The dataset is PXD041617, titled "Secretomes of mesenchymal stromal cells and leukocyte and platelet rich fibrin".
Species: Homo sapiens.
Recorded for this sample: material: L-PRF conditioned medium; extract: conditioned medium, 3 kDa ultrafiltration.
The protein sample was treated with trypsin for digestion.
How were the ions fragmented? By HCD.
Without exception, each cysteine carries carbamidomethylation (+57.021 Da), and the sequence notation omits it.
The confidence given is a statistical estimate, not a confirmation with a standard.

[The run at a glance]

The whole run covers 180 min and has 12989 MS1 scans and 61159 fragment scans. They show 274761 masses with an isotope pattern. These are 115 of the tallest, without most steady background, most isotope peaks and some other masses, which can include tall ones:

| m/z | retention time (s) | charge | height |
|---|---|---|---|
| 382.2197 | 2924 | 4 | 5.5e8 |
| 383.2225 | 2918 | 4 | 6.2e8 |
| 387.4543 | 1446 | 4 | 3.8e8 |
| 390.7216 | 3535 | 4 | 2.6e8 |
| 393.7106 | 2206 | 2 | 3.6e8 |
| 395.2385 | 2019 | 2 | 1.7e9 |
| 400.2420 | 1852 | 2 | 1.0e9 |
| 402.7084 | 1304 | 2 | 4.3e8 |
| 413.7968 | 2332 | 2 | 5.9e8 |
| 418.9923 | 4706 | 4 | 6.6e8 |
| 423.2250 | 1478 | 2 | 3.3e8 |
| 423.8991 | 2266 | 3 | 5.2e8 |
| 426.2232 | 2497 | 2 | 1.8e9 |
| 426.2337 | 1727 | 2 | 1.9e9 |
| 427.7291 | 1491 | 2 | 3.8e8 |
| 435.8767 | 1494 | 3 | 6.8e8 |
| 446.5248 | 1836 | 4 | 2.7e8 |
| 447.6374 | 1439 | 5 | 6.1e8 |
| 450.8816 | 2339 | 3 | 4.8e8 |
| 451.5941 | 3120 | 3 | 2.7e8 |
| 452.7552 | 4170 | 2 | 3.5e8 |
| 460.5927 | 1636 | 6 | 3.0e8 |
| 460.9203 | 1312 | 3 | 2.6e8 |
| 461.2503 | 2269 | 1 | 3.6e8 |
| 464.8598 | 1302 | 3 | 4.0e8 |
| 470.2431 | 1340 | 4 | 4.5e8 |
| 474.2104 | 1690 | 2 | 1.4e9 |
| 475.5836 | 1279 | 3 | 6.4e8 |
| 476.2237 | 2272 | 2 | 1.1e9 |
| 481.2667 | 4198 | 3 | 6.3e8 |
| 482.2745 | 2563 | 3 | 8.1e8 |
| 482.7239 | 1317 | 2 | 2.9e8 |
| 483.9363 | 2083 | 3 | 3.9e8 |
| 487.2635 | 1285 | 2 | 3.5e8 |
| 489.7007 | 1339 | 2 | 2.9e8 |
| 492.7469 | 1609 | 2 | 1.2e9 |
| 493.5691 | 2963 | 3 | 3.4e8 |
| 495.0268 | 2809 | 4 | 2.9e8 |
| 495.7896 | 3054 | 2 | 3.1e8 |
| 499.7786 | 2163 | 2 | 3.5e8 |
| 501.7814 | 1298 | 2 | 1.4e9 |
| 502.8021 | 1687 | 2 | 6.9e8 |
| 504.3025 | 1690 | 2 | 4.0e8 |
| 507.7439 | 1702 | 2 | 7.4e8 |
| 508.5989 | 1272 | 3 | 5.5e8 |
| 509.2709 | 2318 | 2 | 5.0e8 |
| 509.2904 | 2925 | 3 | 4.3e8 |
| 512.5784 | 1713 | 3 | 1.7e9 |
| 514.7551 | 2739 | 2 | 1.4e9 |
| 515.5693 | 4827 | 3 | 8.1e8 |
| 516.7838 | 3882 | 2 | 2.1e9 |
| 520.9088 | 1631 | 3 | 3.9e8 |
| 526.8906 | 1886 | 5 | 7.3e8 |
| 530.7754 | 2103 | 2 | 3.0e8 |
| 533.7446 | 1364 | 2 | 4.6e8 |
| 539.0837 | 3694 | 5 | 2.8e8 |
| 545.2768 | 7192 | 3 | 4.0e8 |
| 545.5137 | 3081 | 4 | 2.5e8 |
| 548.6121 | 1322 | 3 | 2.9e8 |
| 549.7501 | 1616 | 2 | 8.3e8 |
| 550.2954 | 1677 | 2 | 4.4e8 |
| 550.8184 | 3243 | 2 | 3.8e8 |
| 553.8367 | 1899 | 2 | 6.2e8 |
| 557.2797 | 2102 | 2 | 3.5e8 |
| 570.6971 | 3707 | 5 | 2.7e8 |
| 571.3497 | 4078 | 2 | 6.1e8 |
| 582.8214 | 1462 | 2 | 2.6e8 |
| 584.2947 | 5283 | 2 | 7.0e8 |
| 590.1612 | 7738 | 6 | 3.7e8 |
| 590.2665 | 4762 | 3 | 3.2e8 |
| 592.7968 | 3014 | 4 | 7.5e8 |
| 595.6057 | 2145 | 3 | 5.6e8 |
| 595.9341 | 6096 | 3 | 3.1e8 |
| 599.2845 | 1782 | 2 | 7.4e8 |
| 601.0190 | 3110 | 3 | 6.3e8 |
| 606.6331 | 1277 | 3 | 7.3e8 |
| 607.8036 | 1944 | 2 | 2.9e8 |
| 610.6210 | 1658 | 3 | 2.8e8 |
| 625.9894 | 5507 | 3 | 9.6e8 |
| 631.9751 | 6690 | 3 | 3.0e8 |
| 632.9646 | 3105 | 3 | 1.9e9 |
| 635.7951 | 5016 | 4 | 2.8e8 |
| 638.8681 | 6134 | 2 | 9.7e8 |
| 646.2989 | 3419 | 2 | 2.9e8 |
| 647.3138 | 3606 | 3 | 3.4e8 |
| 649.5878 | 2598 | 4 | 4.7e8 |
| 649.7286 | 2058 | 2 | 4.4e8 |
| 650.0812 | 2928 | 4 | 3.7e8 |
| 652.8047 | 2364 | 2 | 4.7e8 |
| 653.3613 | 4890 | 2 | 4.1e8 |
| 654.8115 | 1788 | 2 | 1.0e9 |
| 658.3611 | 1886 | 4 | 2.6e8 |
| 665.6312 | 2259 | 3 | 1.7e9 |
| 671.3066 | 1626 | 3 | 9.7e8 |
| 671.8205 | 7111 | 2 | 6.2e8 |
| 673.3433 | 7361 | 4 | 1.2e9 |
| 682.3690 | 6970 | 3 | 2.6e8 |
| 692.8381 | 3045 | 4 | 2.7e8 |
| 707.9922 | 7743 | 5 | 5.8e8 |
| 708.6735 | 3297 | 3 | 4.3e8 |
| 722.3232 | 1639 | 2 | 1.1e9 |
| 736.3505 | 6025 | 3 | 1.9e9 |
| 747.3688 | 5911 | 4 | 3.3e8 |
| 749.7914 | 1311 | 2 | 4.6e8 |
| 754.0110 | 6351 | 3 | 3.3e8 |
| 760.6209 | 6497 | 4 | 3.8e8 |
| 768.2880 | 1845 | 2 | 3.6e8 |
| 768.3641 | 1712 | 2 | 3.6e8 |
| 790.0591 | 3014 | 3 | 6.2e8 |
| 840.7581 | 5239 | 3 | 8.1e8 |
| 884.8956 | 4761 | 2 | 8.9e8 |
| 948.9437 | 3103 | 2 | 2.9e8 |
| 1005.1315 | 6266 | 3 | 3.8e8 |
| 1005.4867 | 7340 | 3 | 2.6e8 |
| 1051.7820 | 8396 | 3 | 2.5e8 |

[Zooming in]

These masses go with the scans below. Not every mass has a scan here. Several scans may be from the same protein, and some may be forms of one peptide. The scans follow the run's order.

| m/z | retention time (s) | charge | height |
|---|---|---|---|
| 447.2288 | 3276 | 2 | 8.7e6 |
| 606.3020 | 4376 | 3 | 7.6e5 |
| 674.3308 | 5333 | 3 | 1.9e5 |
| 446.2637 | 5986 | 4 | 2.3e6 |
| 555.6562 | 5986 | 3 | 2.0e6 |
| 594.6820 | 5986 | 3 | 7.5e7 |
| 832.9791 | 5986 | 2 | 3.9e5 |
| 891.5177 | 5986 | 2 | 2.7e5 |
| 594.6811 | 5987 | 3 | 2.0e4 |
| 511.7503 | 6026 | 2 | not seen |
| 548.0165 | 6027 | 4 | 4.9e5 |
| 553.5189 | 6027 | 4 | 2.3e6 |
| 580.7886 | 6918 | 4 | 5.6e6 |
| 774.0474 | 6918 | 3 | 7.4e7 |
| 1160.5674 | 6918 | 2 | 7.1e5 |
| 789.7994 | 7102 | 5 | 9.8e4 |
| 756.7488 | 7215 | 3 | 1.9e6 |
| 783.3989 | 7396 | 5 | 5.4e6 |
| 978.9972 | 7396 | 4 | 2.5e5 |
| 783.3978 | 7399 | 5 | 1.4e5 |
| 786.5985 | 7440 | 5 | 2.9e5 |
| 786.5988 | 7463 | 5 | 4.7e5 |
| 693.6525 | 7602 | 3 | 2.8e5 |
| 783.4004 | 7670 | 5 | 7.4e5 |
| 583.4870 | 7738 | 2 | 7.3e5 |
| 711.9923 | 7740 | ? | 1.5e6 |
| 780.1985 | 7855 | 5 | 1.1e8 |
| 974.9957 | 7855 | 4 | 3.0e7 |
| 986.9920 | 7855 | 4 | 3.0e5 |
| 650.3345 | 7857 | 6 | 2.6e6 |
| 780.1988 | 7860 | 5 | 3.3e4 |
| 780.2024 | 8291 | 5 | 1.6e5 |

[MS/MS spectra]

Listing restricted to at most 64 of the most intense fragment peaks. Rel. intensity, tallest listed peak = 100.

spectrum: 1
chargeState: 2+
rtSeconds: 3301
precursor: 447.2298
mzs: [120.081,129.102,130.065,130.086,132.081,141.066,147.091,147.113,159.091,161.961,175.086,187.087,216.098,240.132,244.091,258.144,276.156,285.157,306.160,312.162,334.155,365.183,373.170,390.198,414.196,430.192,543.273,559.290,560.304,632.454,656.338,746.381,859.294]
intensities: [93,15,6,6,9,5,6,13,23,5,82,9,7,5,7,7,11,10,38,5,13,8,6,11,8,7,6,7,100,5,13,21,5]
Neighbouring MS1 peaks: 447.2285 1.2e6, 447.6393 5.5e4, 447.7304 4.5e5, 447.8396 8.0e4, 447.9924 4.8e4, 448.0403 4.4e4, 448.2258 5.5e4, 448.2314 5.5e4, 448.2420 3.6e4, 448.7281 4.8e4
Match: FWLGNEK
ID confidence: firm, 99%
Fragment assignments: 120.081 immonium F; 129.102 y1-H2O; 130.086 y1-NH3; 147.113 y1; 159.091 immonium W; 216.098 internal-NE-CO; 244.091 internal-NE; 258.144 y2-H2O; 276.156 y2; 285.157 internal-LGN; 306.160 a2; 334.155 b2; 365.183 y6-NH3++; 373.170 y3-NH3; 390.198 y3; 414.196 internal-LGNE; 430.192 y4-NH3; 543.273 y5-NH3; 560.304 y5; 746.381 y6

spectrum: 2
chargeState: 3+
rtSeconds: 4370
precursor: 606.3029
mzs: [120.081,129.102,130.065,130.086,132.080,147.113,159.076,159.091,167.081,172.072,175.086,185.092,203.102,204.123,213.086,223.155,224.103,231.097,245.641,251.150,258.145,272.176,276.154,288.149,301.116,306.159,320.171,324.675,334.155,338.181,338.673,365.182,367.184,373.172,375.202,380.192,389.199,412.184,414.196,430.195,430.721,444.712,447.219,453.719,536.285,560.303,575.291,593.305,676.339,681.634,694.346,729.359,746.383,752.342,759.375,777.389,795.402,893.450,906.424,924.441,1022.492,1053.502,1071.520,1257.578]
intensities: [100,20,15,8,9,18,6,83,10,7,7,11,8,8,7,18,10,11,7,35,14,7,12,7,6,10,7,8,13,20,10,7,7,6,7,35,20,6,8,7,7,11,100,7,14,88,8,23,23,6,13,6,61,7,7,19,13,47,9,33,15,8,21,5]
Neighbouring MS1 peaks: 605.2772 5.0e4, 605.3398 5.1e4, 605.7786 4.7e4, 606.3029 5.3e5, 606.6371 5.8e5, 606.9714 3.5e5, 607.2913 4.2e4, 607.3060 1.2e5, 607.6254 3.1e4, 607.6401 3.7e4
Against scan 1, the neutral mass is about 923.44 Da heavier. The peaks in common include scan 1's y1, y2, y5 and y6. Moved by the same mass: scan 1's b2 to 1257.578 (b11 here).
Match: HLSPTGTTEFWLGNEK
ID confidence: firm, 99%
Fragment assignments: 120.081 immonium F; 129.102 y1-H2O; 130.086 y1-NH3; 147.113 y1; 159.076 internal-TG; 159.091 immonium W; 167.081 internal-SP-H2O; 172.072 internal-GN; 185.092 internal-SP; 203.102 internal-TT; 213.086 internal-TE-H2O; 223.155 a2; 231.097 internal-TE; 251.150 b2; 258.145 y2-H2O; 276.154 y2; 288.149 b6-H2O++; 301.116 internal-GNE; 306.159 internal-FW-CO; 320.171 b3-H2O; 334.155 internal-FW; 338.181 b3; 338.673 b7-H2O++; 365.182 y6-NH3++; 373.172 y3-NH3; 389.199 b8-H2O++; 414.196 internal-LGNE; 430.195 y4-NH3; 447.219 y4; 453.719 b9-H2O++; 536.285 b5; 560.303 y5; 575.291 b6-H2O; 593.305 b6; 676.339 b7-H2O; 694.346 b7; 729.359 y6-NH3; 746.383 y6; 777.389 b8-H2O; 795.402 b8; 893.450 y7; 906.424 b9-H2O; 924.441 b9; 1022.492 y8; 1053.502 b10-H2O; 1071.520 b10; 1257.578 b11

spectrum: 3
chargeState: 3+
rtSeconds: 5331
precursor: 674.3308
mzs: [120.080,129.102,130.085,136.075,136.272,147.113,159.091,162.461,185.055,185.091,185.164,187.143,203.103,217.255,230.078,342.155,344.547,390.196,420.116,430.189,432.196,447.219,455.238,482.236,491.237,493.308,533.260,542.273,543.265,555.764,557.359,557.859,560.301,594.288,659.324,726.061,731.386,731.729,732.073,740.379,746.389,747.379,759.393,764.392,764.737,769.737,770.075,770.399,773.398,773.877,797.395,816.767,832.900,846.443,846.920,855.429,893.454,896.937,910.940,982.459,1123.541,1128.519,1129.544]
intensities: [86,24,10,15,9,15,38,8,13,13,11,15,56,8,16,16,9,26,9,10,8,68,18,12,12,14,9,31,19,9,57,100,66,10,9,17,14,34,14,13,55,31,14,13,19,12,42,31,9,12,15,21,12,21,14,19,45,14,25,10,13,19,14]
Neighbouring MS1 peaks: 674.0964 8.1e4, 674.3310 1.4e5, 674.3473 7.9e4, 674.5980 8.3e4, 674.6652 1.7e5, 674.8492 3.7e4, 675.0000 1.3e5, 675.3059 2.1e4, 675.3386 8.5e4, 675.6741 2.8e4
Against scan 2, this peptide measures about 204.08 Da heavier. Recurring here: scan 2's y1, y4, y5, y6 and y7. Moved by the same mass: that scan's b2 to 455.238 (b4 here), b3 to 542.273 (b5 here), b5 to 740.379 (b7 here), b6 to 797.395 (b8 here), b9 to 1128.519 (b11 here).
Match: FGHLSPTGTTEFWLGNEK
ID confidence: firm, 99%
Fragment assignments: 120.080 immonium F; 129.102 y1-H2O; 130.085 y1-NH3; 147.113 y1; 159.091 immonium W; 342.155 b3; 390.196 y3; 430.189 y4-NH3; 447.219 y4; 455.238 b4; 491.237 b10-H2O++; 542.273 b5; 555.764 b11-H2O++; 560.301 y5; 740.379 b7; 746.389 y6; 797.395 b8; 893.454 y7; 1123.541 y9; 1128.519 b11

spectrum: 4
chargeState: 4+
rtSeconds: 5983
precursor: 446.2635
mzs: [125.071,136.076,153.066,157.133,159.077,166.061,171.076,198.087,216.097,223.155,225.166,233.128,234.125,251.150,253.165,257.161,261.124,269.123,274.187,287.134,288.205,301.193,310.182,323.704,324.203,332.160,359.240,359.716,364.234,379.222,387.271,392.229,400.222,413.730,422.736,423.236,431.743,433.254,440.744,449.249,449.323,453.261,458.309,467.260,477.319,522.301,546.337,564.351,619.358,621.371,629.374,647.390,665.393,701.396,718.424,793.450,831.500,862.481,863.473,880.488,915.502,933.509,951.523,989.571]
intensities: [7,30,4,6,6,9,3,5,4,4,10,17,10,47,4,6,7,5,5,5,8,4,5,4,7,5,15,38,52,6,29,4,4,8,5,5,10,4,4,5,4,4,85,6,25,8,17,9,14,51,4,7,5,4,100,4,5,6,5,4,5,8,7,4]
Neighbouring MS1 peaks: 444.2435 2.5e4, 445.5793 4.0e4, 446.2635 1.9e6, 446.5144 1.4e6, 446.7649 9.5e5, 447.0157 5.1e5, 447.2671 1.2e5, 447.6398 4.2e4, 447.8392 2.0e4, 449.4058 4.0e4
Match: IHLISTQSAIPYALRV
ID confidence: firm, 99%
Fragment assignments: 136.076 immonium Y; 159.077 internal-SA; 198.087 internal-QS-H2O; 216.097 internal-QS; 223.155 a2; 233.128 internal-PY-CO; 251.150 b2; 257.161 y2-NH3; 261.124 internal-PY; 269.123 internal-QSA-H2O; 274.187 y2; 287.134 internal-QSA; 332.160 internal-PYA; 359.716 y6++; 364.234 b3; 387.271 y3; 431.743 b8-H2O++; 440.744 b8++; 449.323 a4; 458.309 y4; 467.260 b9-H2O++; 477.319 b4; 546.337 b5-H2O; 564.351 b5; 621.371 y5; 647.390 b6-H2O; 665.393 b6; 701.396 y6-NH3; 718.424 y6; 793.450 b7; 831.500 y7; 862.481 b8-H2O; 880.488 b8; 933.509 b9-H2O; 951.523 b9; 989.571 y9

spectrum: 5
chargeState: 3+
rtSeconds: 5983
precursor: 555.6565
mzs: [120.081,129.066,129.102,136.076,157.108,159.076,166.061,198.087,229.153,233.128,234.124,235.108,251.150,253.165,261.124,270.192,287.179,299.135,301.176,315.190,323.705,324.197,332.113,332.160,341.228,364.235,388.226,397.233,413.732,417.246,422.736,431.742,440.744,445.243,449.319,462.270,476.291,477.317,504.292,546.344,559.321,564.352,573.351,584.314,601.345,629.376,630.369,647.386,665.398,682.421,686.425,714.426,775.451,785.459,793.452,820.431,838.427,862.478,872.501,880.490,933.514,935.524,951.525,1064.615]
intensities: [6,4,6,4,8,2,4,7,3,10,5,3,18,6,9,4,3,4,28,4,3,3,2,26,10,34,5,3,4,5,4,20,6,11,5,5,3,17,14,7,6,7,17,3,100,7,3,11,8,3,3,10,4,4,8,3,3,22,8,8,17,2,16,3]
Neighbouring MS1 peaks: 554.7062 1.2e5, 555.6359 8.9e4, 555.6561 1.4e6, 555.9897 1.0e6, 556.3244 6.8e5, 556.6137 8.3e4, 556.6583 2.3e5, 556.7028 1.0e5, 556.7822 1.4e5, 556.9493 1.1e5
Match: no peptide assigned

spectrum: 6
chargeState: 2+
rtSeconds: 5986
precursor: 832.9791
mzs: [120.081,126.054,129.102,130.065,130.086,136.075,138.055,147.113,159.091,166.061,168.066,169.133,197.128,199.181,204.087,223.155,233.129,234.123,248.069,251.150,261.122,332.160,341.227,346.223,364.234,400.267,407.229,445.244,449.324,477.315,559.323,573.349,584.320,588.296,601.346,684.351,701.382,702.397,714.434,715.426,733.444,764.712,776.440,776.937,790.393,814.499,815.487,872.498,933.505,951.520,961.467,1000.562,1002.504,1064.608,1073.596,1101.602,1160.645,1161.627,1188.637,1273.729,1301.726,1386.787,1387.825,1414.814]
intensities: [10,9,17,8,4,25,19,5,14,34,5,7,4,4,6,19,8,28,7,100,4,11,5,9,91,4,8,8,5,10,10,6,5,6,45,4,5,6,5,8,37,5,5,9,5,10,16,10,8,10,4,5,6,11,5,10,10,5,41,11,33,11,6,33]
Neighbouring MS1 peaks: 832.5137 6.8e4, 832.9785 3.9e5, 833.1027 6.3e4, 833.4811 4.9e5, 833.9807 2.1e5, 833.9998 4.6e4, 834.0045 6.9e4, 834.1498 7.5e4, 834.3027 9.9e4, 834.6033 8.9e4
Match: unidentified

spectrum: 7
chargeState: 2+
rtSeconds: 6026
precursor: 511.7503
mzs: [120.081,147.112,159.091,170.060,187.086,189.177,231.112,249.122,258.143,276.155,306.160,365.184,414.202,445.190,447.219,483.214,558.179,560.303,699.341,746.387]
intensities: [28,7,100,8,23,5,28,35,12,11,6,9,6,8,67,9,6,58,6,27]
Relative to scan 1, the neutral mass is about 129.04 Da heavier. Shared peaks include scan 1's y1, y2, y5 and y6.
Match: EFWLGNEK
ID confidence: firm, 99%
Fragment assignments: 120.081 immonium F; 147.112 y1; 159.091 immonium W; 249.122 a2; 258.143 y2-H2O; 276.155 y2; 365.184 y6-NH3++; 445.190 b3-H2O; 447.219 y4; 560.303 y5; 746.387 y6

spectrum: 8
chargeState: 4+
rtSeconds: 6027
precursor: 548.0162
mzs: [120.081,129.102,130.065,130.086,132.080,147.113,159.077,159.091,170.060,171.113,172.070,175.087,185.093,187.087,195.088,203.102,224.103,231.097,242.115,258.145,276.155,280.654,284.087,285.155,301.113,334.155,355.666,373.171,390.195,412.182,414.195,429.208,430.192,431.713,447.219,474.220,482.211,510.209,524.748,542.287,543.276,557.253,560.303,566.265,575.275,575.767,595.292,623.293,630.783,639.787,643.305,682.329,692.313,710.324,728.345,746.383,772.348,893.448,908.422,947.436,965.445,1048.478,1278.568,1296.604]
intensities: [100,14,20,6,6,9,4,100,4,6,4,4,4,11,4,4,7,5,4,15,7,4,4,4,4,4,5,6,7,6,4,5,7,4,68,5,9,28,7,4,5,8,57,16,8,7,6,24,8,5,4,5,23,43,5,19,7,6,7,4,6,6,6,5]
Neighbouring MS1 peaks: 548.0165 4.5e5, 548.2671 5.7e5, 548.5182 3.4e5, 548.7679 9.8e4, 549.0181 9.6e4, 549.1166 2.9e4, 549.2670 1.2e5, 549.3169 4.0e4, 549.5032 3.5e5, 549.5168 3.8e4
Against scan 3, this peptide measures about 168.07 Da heavier. Shared peaks include that scan's y1, y3, y4, y5, y6 and y7. Moved by the same mass: scan 3's b3 to 510.209 (b5 here), b4 to 623.293 (b6 here), b5 to 710.324 (b7 here), b8 to 965.445 (b10 here).
Match: [Glu->pyro-Glu]-EGFGHLSPTGTTEFWLGNEK
ID confidence: fair, 65%
Other possibilities: something else - speculative, 35%
Fragment assignments: 120.081 immonium F; 129.102 y1-H2O; 130.086 y1-NH3; 147.113 y1; 159.077 internal-TG; 159.091 immonium W; 171.113 internal-LG; 172.070 internal-GN; 185.093 internal-SP; 187.087 y3-NH3++; 195.088 internal-GH; 203.102 internal-TT; 231.097 internal-TE; 258.145 y2-H2O; 276.155 y2; 280.654 y5++; 285.155 internal-LGN; 301.113 internal-GNE; 334.155 internal-FW; 355.666 b7++; 373.171 y3-NH3; 390.195 y3; 414.195 internal-LGNE; 429.208 y4-H2O; 430.192 y4-NH3; 447.219 y4; 474.220 b10-H2O++; 482.211 a5; 510.209 b5; 524.748 b11-H2O++; 542.287 y5-H2O; 543.276 y5-NH3; 560.303 y5; 623.293 b6; 639.787 b13-H2O++; 682.329 a7; 692.313 b7-H2O; 710.324 b7; 746.383 y6; 893.448 y7; 908.422 b9; 947.436 b10-H2O; 965.445 b10; 1048.478 b11-H2O; 1278.568 b13-H2O

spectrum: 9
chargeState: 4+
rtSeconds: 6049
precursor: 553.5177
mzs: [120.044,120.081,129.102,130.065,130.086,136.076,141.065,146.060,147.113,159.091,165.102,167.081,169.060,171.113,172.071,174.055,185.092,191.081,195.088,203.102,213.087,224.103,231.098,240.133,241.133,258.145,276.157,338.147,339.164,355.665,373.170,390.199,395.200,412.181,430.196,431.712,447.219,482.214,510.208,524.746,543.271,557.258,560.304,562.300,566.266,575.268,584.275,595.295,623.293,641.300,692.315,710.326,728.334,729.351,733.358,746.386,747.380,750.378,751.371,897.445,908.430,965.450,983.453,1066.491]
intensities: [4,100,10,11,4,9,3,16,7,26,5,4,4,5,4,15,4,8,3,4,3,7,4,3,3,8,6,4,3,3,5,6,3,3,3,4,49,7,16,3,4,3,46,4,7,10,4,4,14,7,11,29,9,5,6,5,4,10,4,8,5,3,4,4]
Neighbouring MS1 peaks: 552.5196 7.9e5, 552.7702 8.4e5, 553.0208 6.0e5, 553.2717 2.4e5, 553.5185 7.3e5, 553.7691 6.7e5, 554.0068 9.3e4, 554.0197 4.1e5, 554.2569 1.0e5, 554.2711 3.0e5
Against scan 3, this peptide measures about 190.07 Da heavier. Recurring here: scan 3's y1, y3, y4 and y5.
Match: EGFGHLSPTGTTEFW[Trp->Kynurenin]LGNEK
ID confidence: good, 90%
Fragment assignments: 120.081 immonium F; 129.102 y1-H2O; 130.086 y1-NH3; 147.113 y1; 159.091 immonium W; 167.081 internal-SP-H2O; 169.060 b2-H2O; 171.113 internal-LG; 172.071 internal-GN; 185.092 internal-SP; 195.088 internal-GH; 203.102 internal-TT; 213.087 internal-TE-H2O; 231.098 internal-TE; 258.145 y2-H2O; 276.157 y2; 338.147 internal-FW[Trp->Kynurenin]; 355.665 b7-H2O++; 373.170 y3-NH3; 390.199 y3; 395.200 internal-GHLS; 430.196 y4-NH3; 447.219 y4; 510.208 b5-H2O; 543.271 y5-NH3; 560.304 y5; 584.275 b12-H2O++; 623.293 b6-H2O; 641.300 b6; 710.326 b7-H2O; 728.334 b7; 733.358 y6-NH3; 750.378 y6; 897.445 y7; 908.430 b9-H2O; 965.450 b10-H2O; 983.453 b10; 1066.491 b11-H2O

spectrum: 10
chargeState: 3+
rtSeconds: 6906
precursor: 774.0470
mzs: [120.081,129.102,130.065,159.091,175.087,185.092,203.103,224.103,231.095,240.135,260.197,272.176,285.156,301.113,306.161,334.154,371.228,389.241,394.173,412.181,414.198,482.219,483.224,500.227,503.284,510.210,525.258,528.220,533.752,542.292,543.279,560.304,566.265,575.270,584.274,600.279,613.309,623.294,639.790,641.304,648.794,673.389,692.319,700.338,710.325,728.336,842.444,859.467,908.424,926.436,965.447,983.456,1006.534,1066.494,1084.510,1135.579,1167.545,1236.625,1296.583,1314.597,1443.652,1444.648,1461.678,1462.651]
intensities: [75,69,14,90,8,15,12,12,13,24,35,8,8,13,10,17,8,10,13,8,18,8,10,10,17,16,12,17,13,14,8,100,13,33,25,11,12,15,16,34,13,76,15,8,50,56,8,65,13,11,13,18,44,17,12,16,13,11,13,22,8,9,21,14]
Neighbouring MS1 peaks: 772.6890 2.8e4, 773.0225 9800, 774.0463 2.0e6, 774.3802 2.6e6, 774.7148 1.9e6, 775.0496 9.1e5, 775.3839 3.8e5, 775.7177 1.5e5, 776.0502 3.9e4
Relative to scan 9, the neutral mass is about 109.08 Da heavier. The peaks in common include scan 9's b6, b7 and b10. Shifted by that mass: that scan's y6 to 859.467 (y7 here), y7 to 1006.534 (y8 here).
Match: EGFGHLSPTGTTEFWLGNEKI
ID confidence: firm, 99%
Fragment assignments: 120.081 immonium F; 159.091 immonium W; 185.092 internal-SP; 203.103 internal-TT; 260.197 y2; 285.156 internal-LGN; 301.113 internal-GNE; 306.161 internal-FW-CO; 334.154 internal-FW; 371.228 y3-H2O; 389.241 y3; 414.198 internal-LGNE; 483.224 b10-H2O++; 500.227 a5; 503.284 y4; 510.210 b5-H2O; 528.220 b5; 533.752 b11-H2O++; 542.292 y5-H2O; 543.279 y5-NH3; 560.304 y5; 584.274 b12-H2O++; 613.309 a6; 623.294 b6-H2O; 641.304 b6; 648.794 b13-H2O++; 673.389 y6; 700.338 a7; 710.325 b7-H2O; 728.336 b7; 842.444 y7-NH3; 859.467 y7; 908.424 b9-H2O; 926.436 b9; 965.447 b10-H2O; 983.456 b10; 1006.534 y8; 1066.494 b11-H2O; 1084.510 b11; 1135.579 y9; 1167.545 b12-H2O; 1236.625 y10; 1296.583 b13-H2O; 1314.597 b13; 1443.652 b14-H2O; 1444.648 b14-H2O M+1

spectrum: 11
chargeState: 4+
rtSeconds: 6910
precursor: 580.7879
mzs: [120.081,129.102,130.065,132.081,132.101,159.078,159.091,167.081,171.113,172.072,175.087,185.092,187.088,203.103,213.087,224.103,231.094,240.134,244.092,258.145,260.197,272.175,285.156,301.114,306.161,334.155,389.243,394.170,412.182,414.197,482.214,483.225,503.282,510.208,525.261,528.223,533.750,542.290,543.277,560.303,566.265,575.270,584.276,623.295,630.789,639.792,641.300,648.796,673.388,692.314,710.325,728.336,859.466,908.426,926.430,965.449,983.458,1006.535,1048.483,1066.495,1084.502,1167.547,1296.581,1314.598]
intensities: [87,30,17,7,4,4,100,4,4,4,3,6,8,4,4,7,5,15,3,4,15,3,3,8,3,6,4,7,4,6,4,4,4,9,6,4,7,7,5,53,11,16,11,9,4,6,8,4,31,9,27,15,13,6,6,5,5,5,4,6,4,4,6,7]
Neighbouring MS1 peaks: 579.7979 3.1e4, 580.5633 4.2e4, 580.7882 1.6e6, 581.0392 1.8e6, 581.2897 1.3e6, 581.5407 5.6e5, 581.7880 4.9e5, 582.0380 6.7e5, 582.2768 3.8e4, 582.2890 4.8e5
Same neutral mass as scan 10, at another charge and at about the same time. Shared peaks include that scan's b13, y2, y3, y4, y5, y6, y7 and y8.
Match: EGFGHLSPTGTTEFWLGNEKI
ID confidence: firm, 99%
Fragment assignments: 120.081 immonium F; 132.101 y1; 159.078 a2; 159.091 immonium W; 167.081 internal-SP-H2O; 171.113 internal-LG; 172.072 internal-GN; 185.092 internal-SP; 203.103 internal-TT; 240.134 internal-EK-H2O; 244.092 internal-NE; 258.145 internal-EK; 260.197 y2; 285.156 internal-LGN; 301.114 internal-GNE; 306.161 internal-FW-CO; 334.155 internal-FW; 389.243 y3; 414.197 internal-LGNE; 483.225 b10-H2O++; 503.282 y4; 510.208 b5-H2O; 528.223 b5; 533.750 b11-H2O++; 542.290 y5-H2O; 543.277 y5-NH3; 560.303 y5; 584.276 b12-H2O++; 623.295 b6-H2O; 641.300 b6; 648.796 b13-H2O++; 673.388 y6; 710.325 b7-H2O; 728.336 b7; 859.466 y7; 908.426 b9-H2O; 926.430 b9; 965.449 b10-H2O; 983.458 b10; 1006.535 y8; 1066.495 b11-H2O; 1084.502 b11; 1167.547 b12-H2O; 1296.581 b13-H2O; 1314.598 b13

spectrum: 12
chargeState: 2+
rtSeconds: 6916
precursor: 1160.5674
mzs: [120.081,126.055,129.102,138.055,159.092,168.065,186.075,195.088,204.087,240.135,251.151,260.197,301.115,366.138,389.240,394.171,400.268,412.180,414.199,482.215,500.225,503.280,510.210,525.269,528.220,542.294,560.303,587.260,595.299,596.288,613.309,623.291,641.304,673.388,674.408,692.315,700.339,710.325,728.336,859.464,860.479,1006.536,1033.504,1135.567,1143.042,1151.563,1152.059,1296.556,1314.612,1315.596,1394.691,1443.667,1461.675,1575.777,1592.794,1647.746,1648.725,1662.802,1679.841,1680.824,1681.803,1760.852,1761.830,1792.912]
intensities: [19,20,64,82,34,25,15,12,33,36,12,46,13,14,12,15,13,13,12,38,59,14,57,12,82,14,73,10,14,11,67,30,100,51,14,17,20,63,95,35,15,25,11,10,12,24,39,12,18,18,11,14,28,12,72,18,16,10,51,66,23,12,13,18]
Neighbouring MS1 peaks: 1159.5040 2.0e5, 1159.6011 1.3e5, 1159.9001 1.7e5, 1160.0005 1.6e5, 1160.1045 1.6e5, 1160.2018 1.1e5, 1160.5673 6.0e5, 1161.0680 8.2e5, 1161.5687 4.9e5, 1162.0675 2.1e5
The same neutral mass as scan 10, at another charge and at about the same time. The peaks in common include that scan's y2, y3, y4, y5, y6, y7, y8 and y9.
Match: EGFGHLSPTGTTEFWLGNEKI
ID confidence: firm, 99%
Fragment assignments: 120.081 immonium F; 159.092 immonium W; 195.088 internal-GH; 251.151 internal-HL; 260.197 y2; 301.115 internal-GNE; 389.240 y3; 414.199 internal-LGNE; 500.225 a5; 503.280 y4; 510.210 b5-H2O; 528.220 b5; 542.294 y5-H2O; 560.303 y5; 613.309 a6; 623.291 b6-H2O; 641.304 b6; 673.388 y6; 700.339 a7; 710.325 b7-H2O; 728.336 b7; 859.464 y7; 1006.536 y8; 1135.567 y9; 1151.563 parent-H2O++; 1152.059 parent-NH3++; 1394.691 y12; 1443.667 b14-H2O; 1461.675 b14; 1575.777 y14-NH3; 1592.794 y14; 1647.746 b15; 1662.802 y15-NH3; 1679.841 y15; 1792.912 y16

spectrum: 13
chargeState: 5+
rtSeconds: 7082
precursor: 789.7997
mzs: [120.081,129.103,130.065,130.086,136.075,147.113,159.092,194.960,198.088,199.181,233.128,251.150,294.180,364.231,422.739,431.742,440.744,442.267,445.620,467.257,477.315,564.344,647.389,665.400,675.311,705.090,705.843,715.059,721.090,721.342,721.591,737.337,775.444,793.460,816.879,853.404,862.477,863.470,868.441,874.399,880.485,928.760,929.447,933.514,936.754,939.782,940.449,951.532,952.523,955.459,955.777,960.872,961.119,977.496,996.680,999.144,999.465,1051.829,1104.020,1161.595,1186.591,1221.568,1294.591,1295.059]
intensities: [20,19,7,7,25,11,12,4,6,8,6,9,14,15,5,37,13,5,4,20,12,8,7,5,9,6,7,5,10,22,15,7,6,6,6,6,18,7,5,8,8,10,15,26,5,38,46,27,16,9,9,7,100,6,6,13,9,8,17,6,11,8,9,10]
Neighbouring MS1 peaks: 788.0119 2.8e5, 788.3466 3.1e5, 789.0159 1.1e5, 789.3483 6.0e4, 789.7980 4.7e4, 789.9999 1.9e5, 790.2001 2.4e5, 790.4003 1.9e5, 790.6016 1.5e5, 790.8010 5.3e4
Match: IHLISTQSAIPYALRVELEDW[Dioxidation]NGRTSTADYAM[Oxidation]FK
ID confidence: speculative, 25%
Other possibilities: something else - fair, 75%
Fragment assignments: 120.081 immonium F; 129.103 y1-H2O; 130.086 y1-NH3; 136.075 immonium Y; 147.113 y1; 159.092 immonium W; 251.150 b2; 294.180 y2; 364.231 b3; 431.742 b8-H2O++; 440.744 b8++; 467.257 b9-H2O++; 477.315 b4; 564.344 b5; 647.389 b6-H2O; 665.400 b6; 675.311 y5; 775.444 b7-H2O; 793.460 b7; 862.477 b8-H2O; 863.470 b8-NH3; 874.399 y22+++; 880.485 b8; 928.760 y23+++; 933.514 b9-H2O; 951.532 b9; 961.119 y24+++

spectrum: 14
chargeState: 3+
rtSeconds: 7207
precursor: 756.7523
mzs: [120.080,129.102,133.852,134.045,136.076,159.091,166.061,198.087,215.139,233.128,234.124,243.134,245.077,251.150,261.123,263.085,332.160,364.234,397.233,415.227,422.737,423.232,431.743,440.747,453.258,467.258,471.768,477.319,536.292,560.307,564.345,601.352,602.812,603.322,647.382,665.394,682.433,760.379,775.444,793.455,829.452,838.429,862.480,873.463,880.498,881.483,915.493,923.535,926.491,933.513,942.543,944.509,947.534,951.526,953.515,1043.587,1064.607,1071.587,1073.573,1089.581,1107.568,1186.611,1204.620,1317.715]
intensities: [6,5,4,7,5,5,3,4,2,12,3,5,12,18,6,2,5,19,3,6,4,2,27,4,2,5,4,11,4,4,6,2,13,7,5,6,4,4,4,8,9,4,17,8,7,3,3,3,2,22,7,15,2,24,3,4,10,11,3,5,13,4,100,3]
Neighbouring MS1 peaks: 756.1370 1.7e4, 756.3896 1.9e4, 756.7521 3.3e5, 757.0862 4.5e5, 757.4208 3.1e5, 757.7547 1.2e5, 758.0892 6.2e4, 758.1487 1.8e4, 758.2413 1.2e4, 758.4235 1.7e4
Compared with scan 4, this peptide measures about 486.21 Da heavier. Shared peaks include that scan's b3, b4, b5, b6, b7, b8, b8++ and b9. Shifted by that mass: scan 4's y2 to 760.379 (y6 here), y3 to 873.463 (y7 here), y4 to 944.509 (y8 here), y5 to 1107.568 (y9 here), y6 to 1204.620 (y10 here).
Match: IHLISTQSAIPYALRVELED
ID confidence: good, 90%
Fragment assignments: 134.045 y1; 136.076 immonium Y; 215.139 internal-EL-CO; 233.128 internal-PY-CO; 243.134 internal-EL; 245.077 y2-H2O; 251.150 b2; 261.123 internal-PY; 263.085 y2; 332.160 internal-PYA; 364.234 b3; 397.233 b7++; 431.743 b8-H2O++; 440.747 b8++; 467.258 b9-H2O++; 477.319 b4; 564.345 b5; 602.812 y10++; 647.382 b6-H2O; 665.394 b6; 760.379 y6; 775.444 b7-H2O; 793.455 b7; 862.480 b8-H2O; 873.463 y7; 880.498 b8; 923.535 a9; 926.491 y8-H2O; 933.513 b9-H2O; 944.509 y8; 951.526 b9; 1064.607 b10; 1107.568 y9; 1186.611 y10-H2O; 1204.620 y10; 1317.715 y11

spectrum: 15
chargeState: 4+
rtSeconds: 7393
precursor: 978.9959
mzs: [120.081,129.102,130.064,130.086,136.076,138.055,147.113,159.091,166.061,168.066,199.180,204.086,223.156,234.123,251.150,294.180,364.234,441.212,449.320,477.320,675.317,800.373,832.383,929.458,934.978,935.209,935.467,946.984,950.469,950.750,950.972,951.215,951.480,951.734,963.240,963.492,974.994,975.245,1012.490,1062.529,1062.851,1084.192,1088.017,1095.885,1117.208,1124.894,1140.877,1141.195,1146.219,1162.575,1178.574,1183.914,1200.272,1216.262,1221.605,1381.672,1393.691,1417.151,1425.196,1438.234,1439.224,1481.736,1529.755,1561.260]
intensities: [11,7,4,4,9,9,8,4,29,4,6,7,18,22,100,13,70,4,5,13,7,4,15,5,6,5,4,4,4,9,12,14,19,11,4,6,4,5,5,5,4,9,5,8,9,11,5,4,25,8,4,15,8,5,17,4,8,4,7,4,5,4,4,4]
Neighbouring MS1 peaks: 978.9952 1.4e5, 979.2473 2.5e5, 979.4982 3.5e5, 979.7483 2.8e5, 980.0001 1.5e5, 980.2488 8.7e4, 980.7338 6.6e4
Against scan 14, the neutral mass is about 1644.72 Da heavier. The peaks in common include that scan's b2, b3 and b4. Shifted by that mass, divided by the ion's charge: scan 14's y10++ to 1425.196 (y24++ here).
Match: IHLISTQSAIPYALRVELEDWNGRTSTADYAM[Oxidation]FK
ID confidence: good, 90%
Fragment assignments: 120.081 immonium F; 129.102 y1-H2O; 130.086 y1-NH3; 136.076 immonium Y; 147.113 y1; 159.091 immonium W; 223.156 a2; 251.150 b2; 294.180 y2; 364.234 b3; 441.212 y3; 449.320 a4; 477.320 b4; 675.317 y5; 832.383 y14++; 950.469 y24+++; 1117.208 y29+++; 1146.219 y30+++; 1183.914 y31+++; 1221.605 y32+++; 1425.196 y24++; 1481.736 y25++

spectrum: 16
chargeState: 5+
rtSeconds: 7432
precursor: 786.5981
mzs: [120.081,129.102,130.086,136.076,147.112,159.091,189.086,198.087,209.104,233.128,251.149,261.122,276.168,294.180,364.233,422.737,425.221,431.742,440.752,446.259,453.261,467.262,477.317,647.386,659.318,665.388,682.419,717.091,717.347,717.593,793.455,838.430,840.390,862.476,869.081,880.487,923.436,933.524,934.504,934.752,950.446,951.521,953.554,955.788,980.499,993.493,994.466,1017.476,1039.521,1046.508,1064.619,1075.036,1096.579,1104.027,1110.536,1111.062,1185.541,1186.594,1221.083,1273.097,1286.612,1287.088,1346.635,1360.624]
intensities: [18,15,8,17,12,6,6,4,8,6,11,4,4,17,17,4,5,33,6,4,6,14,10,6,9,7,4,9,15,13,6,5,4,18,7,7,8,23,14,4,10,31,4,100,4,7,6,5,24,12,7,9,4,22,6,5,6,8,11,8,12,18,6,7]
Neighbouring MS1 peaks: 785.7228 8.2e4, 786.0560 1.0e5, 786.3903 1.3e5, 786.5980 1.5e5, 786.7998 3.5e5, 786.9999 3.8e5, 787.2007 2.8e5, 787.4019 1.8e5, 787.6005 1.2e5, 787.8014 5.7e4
Match: IHLISTQSAIPYALRVELEDW[Dioxidation]NGRTSTADYAMFK
ID confidence: speculative, 30%
Other possibilities: something else - fair, 70%
Fragment assignments: 120.081 immonium F; 129.102 y1-H2O; 130.086 y1-NH3; 136.076 immonium Y; 147.112 y1; 159.091 immonium W; 189.086 internal-ST; 233.128 internal-PY-CO; 251.149 b2; 261.122 internal-PY; 276.168 y2-H2O; 294.180 y2; 364.233 b3; 425.221 y3; 431.742 b8-H2O++; 440.752 b8++; 467.262 b9-H2O++; 477.317 b4; 647.386 b6-H2O; 659.318 y5; 793.455 b7; 862.476 b8-H2O; 869.081 y22+++; 880.487 b8; 923.436 y23+++; 934.504 b9-NH3; 951.521 b9; 955.788 y24+++

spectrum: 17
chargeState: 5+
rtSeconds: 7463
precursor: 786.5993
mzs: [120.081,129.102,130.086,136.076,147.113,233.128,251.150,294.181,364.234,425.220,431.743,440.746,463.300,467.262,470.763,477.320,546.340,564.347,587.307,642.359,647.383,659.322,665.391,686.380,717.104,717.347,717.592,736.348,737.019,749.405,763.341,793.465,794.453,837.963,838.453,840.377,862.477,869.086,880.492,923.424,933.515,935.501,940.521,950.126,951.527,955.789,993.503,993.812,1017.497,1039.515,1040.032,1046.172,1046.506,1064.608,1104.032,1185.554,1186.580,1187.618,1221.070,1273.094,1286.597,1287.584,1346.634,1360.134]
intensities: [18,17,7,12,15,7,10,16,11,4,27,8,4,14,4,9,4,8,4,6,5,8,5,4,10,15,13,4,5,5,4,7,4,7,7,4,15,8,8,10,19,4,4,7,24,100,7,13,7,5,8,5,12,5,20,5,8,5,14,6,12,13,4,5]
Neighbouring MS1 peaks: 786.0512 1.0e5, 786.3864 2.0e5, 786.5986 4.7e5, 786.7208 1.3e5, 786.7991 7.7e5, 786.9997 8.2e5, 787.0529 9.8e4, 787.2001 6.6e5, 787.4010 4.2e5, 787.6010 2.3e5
Match: IHLISTQSAIPYALRVELEDW[Dioxidation]NGRTSTADYAMFK
ID confidence: speculative, 30%
Other possibilities: something else - fair, 70%
Fragment assignments: 120.081 immonium F; 129.102 y1-H2O; 130.086 y1-NH3; 136.076 immonium Y; 147.113 y1; 251.150 b2; 294.181 y2; 364.234 b3; 425.220 y3; 431.743 b8-H2O++; 440.746 b8++; 467.262 b9-H2O++; 477.320 b4; 546.340 b5-H2O; 564.347 b5; 647.383 b6-H2O; 659.322 y5; 665.391 b6; 793.465 b7; 840.377 y14++; 862.477 b8-H2O; 869.086 y22+++; 880.492 b8; 923.424 y23+++; 933.515 b9-H2O; 951.527 b9; 955.789 y24+++; 1046.172 y27+++; 1046.506 y27+++ M+1; 1064.608 b10

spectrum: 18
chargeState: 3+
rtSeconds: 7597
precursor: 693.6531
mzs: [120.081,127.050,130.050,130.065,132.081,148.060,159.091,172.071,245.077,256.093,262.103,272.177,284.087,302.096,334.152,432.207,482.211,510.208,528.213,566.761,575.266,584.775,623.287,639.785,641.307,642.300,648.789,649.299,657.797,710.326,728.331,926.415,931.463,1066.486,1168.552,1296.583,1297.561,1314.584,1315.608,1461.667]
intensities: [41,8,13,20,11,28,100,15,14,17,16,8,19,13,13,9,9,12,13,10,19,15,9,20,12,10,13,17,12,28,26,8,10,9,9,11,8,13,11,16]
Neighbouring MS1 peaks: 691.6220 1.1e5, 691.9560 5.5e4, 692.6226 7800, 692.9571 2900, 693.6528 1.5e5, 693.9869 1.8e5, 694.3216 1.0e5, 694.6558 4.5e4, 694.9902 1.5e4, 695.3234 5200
Compared with scan 10, this peptide measures about 241.18 Da lighter. Recurring here: scan 10's b5, b6, b7, b9 and b13. Shifted by that mass: that scan's y3 to 148.060 (y1 here), y4 to 262.103 (y2 here), y6 to 432.207 (y4 here).
Match: EGFGHLSPTGTTEFWLGNE
ID confidence: good, 90%
Fragment assignments: 120.081 immonium F; 130.050 y1-H2O; 148.060 y1; 159.091 immonium W; 172.071 internal-GN; 245.077 y2-NH3; 262.103 y2; 302.096 y3-NH3; 334.152 internal-FW; 432.207 y4; 510.208 b5-H2O; 528.213 b5; 623.287 b6-H2O; 641.307 b6; 648.789 b13-H2O++; 657.797 b13++; 710.326 b7-H2O; 728.331 b7; 926.415 b9; 1066.486 b11-H2O; 1296.583 b13-H2O; 1314.584 b13; 1461.667 b14

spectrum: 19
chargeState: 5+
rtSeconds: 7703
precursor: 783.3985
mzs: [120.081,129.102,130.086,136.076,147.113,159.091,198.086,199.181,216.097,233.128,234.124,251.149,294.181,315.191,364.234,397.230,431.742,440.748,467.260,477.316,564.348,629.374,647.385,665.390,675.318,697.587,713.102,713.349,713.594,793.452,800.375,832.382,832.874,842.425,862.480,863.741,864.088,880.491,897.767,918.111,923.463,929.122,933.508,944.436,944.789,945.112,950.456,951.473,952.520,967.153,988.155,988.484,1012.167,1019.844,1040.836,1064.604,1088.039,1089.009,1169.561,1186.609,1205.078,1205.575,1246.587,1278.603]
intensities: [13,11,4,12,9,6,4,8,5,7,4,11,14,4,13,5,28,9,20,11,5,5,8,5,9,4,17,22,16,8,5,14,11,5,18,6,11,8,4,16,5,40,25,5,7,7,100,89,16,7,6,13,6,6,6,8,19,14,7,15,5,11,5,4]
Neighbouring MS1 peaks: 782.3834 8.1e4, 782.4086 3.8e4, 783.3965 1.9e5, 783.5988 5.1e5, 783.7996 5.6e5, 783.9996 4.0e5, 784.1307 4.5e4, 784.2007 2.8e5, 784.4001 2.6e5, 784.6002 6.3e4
Same neutral mass as scan 15, in a different charge state, but 5 min later. The peaks in common include that scan's b2, b3, b4, y1, y2, y5, y14++ and y24+++.
Match: IHLISTQSAIPYALRVELEDWNGRTSTADYAM[Oxidation]FK
ID confidence: good, 90%
Fragment assignments: 120.081 immonium F; 129.102 y1-H2O; 130.086 y1-NH3; 136.076 immonium Y; 147.113 y1; 159.091 immonium W; 198.086 internal-QS-H2O; 216.097 internal-QS; 251.149 b2; 294.181 y2; 364.234 b3; 397.230 b7++; 431.742 b8-H2O++; 440.748 b8++; 467.260 b9-H2O++; 477.316 b4; 564.348 b5; 647.385 b6-H2O; 665.390 b6; 675.318 y5; 793.452 b7; 800.375 y14-CH4SO++; 832.382 y14++; 862.480 b8-H2O; 863.741 y22+++; 880.491 b8; 918.111 y23+++; 933.508 b9-H2O; 944.436 y8-H2O; 950.456 y24+++; 988.155 y25+++; 988.484 y25+++ M+1; 1040.836 y27+++; 1064.604 b10

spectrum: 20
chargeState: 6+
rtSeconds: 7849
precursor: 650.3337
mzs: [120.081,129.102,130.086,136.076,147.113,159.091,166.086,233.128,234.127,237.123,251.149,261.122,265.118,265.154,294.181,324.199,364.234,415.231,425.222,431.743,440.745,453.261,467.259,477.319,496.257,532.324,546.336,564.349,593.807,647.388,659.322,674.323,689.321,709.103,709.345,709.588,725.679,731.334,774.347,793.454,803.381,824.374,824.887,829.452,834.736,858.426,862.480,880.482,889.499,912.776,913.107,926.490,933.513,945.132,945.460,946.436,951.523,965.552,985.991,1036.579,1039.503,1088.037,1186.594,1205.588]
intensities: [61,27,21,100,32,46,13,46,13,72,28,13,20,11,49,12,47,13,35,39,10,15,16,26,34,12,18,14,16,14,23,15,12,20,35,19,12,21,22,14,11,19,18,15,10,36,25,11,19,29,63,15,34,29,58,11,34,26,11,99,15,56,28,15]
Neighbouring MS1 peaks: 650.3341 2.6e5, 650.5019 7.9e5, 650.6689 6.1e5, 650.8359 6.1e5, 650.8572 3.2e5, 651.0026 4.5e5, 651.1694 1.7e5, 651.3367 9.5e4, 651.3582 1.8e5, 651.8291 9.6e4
Against scan 15, this peptide measures about 16.00 Da lighter. Shared peaks include that scan's b2, b3, b4, y1 and y2. Moved by the same mass, divided by the ion's charge: that scan's y3 to 425.222, y5 to 659.322, y14++ to 824.374, y24+++ to 945.132.
Match: IHLISTQSAIPYALRVELEDWNGRTSTADYAMFK
ID confidence: firm, 99%
Fragment assignments: 120.081 immonium F; 129.102 y1-H2O; 130.086 y1-NH3; 136.076 immonium Y; 147.113 y1; 159.091 immonium W; 233.128 internal-PY-CO; 251.149 b2; 261.122 internal-PY; 294.181 y2; 324.199 b6-H2O++; 364.234 b3; 425.222 y3; 431.743 b8-H2O++; 440.745 b8++; 467.259 b9-H2O++; 477.319 b4; 496.257 y4; 546.336 b5-H2O; 564.349 b5; 647.388 b6-H2O; 659.322 y5; 674.323 y12++; 731.334 y13++; 774.347 y6; 793.454 b7; 824.374 y14++; 834.736 y21+++; 858.426 y22+++; 862.480 b8-H2O; 880.482 b8; 912.776 y23+++; 913.107 y23+++ M+1; 933.513 b9-H2O; 945.132 y24+++; 945.460 y24+++ M+1; 946.436 y8; 951.523 b9

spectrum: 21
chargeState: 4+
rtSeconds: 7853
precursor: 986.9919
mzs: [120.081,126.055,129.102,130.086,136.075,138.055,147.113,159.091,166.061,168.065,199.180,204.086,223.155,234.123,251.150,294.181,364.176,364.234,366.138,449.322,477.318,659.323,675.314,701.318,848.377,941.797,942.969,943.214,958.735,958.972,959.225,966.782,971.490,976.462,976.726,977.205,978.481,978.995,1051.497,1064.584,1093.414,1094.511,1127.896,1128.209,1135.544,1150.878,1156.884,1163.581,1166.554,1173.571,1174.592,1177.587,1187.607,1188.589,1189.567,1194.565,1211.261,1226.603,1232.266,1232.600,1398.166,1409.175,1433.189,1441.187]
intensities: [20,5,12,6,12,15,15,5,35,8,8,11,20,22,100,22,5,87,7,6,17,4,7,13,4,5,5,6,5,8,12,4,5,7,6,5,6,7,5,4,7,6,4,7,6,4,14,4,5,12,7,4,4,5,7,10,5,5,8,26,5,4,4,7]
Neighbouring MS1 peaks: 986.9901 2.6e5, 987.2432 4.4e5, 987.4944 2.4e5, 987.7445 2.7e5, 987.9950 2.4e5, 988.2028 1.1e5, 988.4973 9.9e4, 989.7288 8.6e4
Match: IHLISTQSAIPYALRVELEDW[Dioxidation]NGRTSTADYAM[Oxidation]FK
ID confidence: speculative, 30%
Other possibilities: something else - fair, 70%
Fragment assignments: 120.081 immonium F; 129.102 y1-H2O; 130.086 y1-NH3; 136.075 immonium Y; 147.113 y1; 159.091 immonium W; 223.155 a2; 251.150 b2; 294.181 y2; 364.234 b3; 449.322 a4; 477.318 b4; 675.314 y5; 848.377 y14++; 1051.497 y27+++; 1156.884 y30+++; 1194.565 y31+++; 1232.266 y32+++; 1232.600 y32+++ M+1; 1409.175 y24-CH4SO++; 1441.187 y24++

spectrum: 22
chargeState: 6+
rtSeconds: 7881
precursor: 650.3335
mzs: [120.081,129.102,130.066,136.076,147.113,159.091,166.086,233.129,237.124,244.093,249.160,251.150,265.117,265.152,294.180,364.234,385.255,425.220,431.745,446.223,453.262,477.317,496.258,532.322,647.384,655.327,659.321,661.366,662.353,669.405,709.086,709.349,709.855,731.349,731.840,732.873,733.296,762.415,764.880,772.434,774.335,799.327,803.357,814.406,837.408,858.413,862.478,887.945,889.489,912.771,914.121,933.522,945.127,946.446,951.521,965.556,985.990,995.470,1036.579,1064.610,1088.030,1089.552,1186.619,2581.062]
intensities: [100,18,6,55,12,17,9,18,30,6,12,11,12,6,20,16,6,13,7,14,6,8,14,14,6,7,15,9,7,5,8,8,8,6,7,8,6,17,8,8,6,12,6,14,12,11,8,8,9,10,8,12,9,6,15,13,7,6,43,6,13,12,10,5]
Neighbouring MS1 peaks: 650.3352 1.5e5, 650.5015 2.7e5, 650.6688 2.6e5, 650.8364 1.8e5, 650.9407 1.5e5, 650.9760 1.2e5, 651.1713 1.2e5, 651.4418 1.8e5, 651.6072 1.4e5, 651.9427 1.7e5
The same precursor as scan 20. The peaks in common include scan 20's y2, y3, y4, y5, y13++, y22+++, y23+++ and y24+++.
Match: IHLISTQSAIPYALRVELEDWNGRTSTADYAMFK
ID confidence: good, 90%
Fragment assignments: 120.081 immonium F; 129.102 y1-H2O; 136.076 immonium Y; 147.113 y1; 159.091 immonium W; 251.150 b2; 294.180 y2; 364.234 b3; 425.220 y3; 431.745 b8-H2O++; 477.317 b4; 496.258 y4; 647.384 b6-H2O; 659.321 y5; 731.349 y13++; 858.413 y22+++; 862.478 b8-H2O; 912.771 y23+++; 933.522 b9-H2O; 945.127 y24+++; 951.521 b9; 1064.610 b10

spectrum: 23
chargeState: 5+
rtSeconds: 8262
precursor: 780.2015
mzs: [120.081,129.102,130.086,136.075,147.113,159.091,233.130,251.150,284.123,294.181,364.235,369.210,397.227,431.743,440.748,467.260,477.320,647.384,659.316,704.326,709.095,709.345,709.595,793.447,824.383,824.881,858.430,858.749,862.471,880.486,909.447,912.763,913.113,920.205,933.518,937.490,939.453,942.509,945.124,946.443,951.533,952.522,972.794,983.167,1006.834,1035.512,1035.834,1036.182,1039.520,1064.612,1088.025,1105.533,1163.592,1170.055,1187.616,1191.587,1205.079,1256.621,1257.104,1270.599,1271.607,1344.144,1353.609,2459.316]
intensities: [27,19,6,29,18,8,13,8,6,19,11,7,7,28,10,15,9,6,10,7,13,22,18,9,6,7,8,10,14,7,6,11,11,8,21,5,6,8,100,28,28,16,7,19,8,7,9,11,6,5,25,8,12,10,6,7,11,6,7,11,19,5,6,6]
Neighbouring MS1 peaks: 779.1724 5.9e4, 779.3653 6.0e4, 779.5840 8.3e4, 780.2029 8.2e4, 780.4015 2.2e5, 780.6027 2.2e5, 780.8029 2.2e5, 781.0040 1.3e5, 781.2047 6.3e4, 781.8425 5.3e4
Same neutral mass as scan 20, in a different charge state, but 7 min later. Shared peaks include that scan's y1, y2, y5, y8, y14++, y22+++, y23+++ and y24+++.
Match: IHLISTQSAIPYALRVELEDWNGRTSTADYAMFK
ID confidence: good, 90%
Fragment assignments: 120.081 immonium F; 129.102 y1-H2O; 130.086 y1-NH3; 136.075 immonium Y; 147.113 y1; 159.091 immonium W; 251.150 b2; 294.181 y2; 364.235 b3; 369.210 internal-SAIP; 397.227 b7++; 431.743 b8-H2O++; 440.748 b8++; 467.260 b9-H2O++; 477.320 b4; 647.384 b6-H2O; 659.316 y5; 793.447 b7; 824.383 y14++; 824.881 y14++ M+1; 858.430 y22+++; 862.471 b8-H2O; 880.486 b8; 912.763 y23+++; 933.518 b9-H2O; 945.124 y24+++; 946.443 y8; 951.533 b9; 1035.512 y27+++; 1064.612 b10

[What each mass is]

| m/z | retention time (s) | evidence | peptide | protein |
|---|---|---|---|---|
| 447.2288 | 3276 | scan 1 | FWLGNEK | FGG |
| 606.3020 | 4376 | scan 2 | HLSPTGTTEFWLGNEK | FGG |
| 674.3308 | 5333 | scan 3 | FGHLSPTGTTEFWLGNEK | FGG |
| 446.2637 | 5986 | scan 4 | IHLISTQSAIPYALRV | FGG |
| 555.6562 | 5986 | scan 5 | not assigned | - |
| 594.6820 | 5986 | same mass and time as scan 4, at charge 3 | IHLISTQSAIPYALRV | FGG |
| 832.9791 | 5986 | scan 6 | not assigned | - |
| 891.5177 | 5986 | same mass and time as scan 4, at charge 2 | IHLISTQSAIPYALRV | FGG |
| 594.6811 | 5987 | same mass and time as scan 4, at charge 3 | IHLISTQSAIPYALRV | FGG |
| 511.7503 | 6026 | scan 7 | EFWLGNEK | FGG |
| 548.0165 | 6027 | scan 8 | [Glu->pyro-Glu]-EGFGHLSPTGTTEFWLGNEK (uncertain) | FGG, if the peptide is right |
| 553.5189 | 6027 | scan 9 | EGFGHLSPTGTTEFW[Trp->Kynurenin]LGNEK | FGG |
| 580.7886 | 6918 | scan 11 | EGFGHLSPTGTTEFWLGNEKI | FGG |
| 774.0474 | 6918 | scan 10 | EGFGHLSPTGTTEFWLGNEKI | FGG |
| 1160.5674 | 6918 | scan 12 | EGFGHLSPTGTTEFWLGNEKI | FGG |
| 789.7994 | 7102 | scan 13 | IHLISTQSAIPYALRVELEDW[Dioxidation]NGRTSTADYAM[Oxidation]FK (only a guess) | FGG, if the peptide is right |
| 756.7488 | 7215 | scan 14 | IHLISTQSAIPYALRVELED | FGG |
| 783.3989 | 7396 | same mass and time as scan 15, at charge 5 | IHLISTQSAIPYALRVELEDWNGRTSTADYAM[Oxidation]FK | FGG |
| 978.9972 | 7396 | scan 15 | IHLISTQSAIPYALRVELEDWNGRTSTADYAM[Oxidation]FK | FGG |
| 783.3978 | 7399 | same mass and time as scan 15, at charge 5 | IHLISTQSAIPYALRVELEDWNGRTSTADYAM[Oxidation]FK | FGG |
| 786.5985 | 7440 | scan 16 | IHLISTQSAIPYALRVELEDW[Dioxidation]NGRTSTADYAMFK (only a guess) | FGG, if the peptide is right |
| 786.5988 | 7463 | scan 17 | IHLISTQSAIPYALRVELEDW[Dioxidation]NGRTSTADYAMFK (only a guess) | FGG, if the peptide is right |
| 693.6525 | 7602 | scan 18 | EGFGHLSPTGTTEFWLGNE | FGG |
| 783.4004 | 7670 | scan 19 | IHLISTQSAIPYALRVELEDWNGRTSTADYAM[Oxidation]FK | FGG |
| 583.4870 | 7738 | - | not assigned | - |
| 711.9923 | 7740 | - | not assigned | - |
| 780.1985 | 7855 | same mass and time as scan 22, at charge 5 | IHLISTQSAIPYALRVELEDWNGRTSTADYAMFK | FGG |
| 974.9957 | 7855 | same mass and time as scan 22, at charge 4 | IHLISTQSAIPYALRVELEDWNGRTSTADYAMFK | FGG |
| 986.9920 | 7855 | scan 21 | IHLISTQSAIPYALRVELEDW[Dioxidation]NGRTSTADYAM[Oxidation]FK (only a guess) | FGG, if the peptide is right |
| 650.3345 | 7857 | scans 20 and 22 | IHLISTQSAIPYALRVELEDWNGRTSTADYAMFK | FGG |
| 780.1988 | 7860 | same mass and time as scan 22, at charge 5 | IHLISTQSAIPYALRVELEDWNGRTSTADYAMFK | FGG |
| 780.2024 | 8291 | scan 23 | IHLISTQSAIPYALRVELEDWNGRTSTADYAMFK | FGG |

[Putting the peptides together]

- Scans 1, 2, 3, 4, 7, 9, 10, 11, 12, 14, 15, 18, 19, 20, 22 and 23: 10 peptides of Fibrinogen gamma chain (FGG, P02679). These scans cover residues 239-292 of its 453 residues. Scans 8, 13, 16, 17 and 21 may belong here too.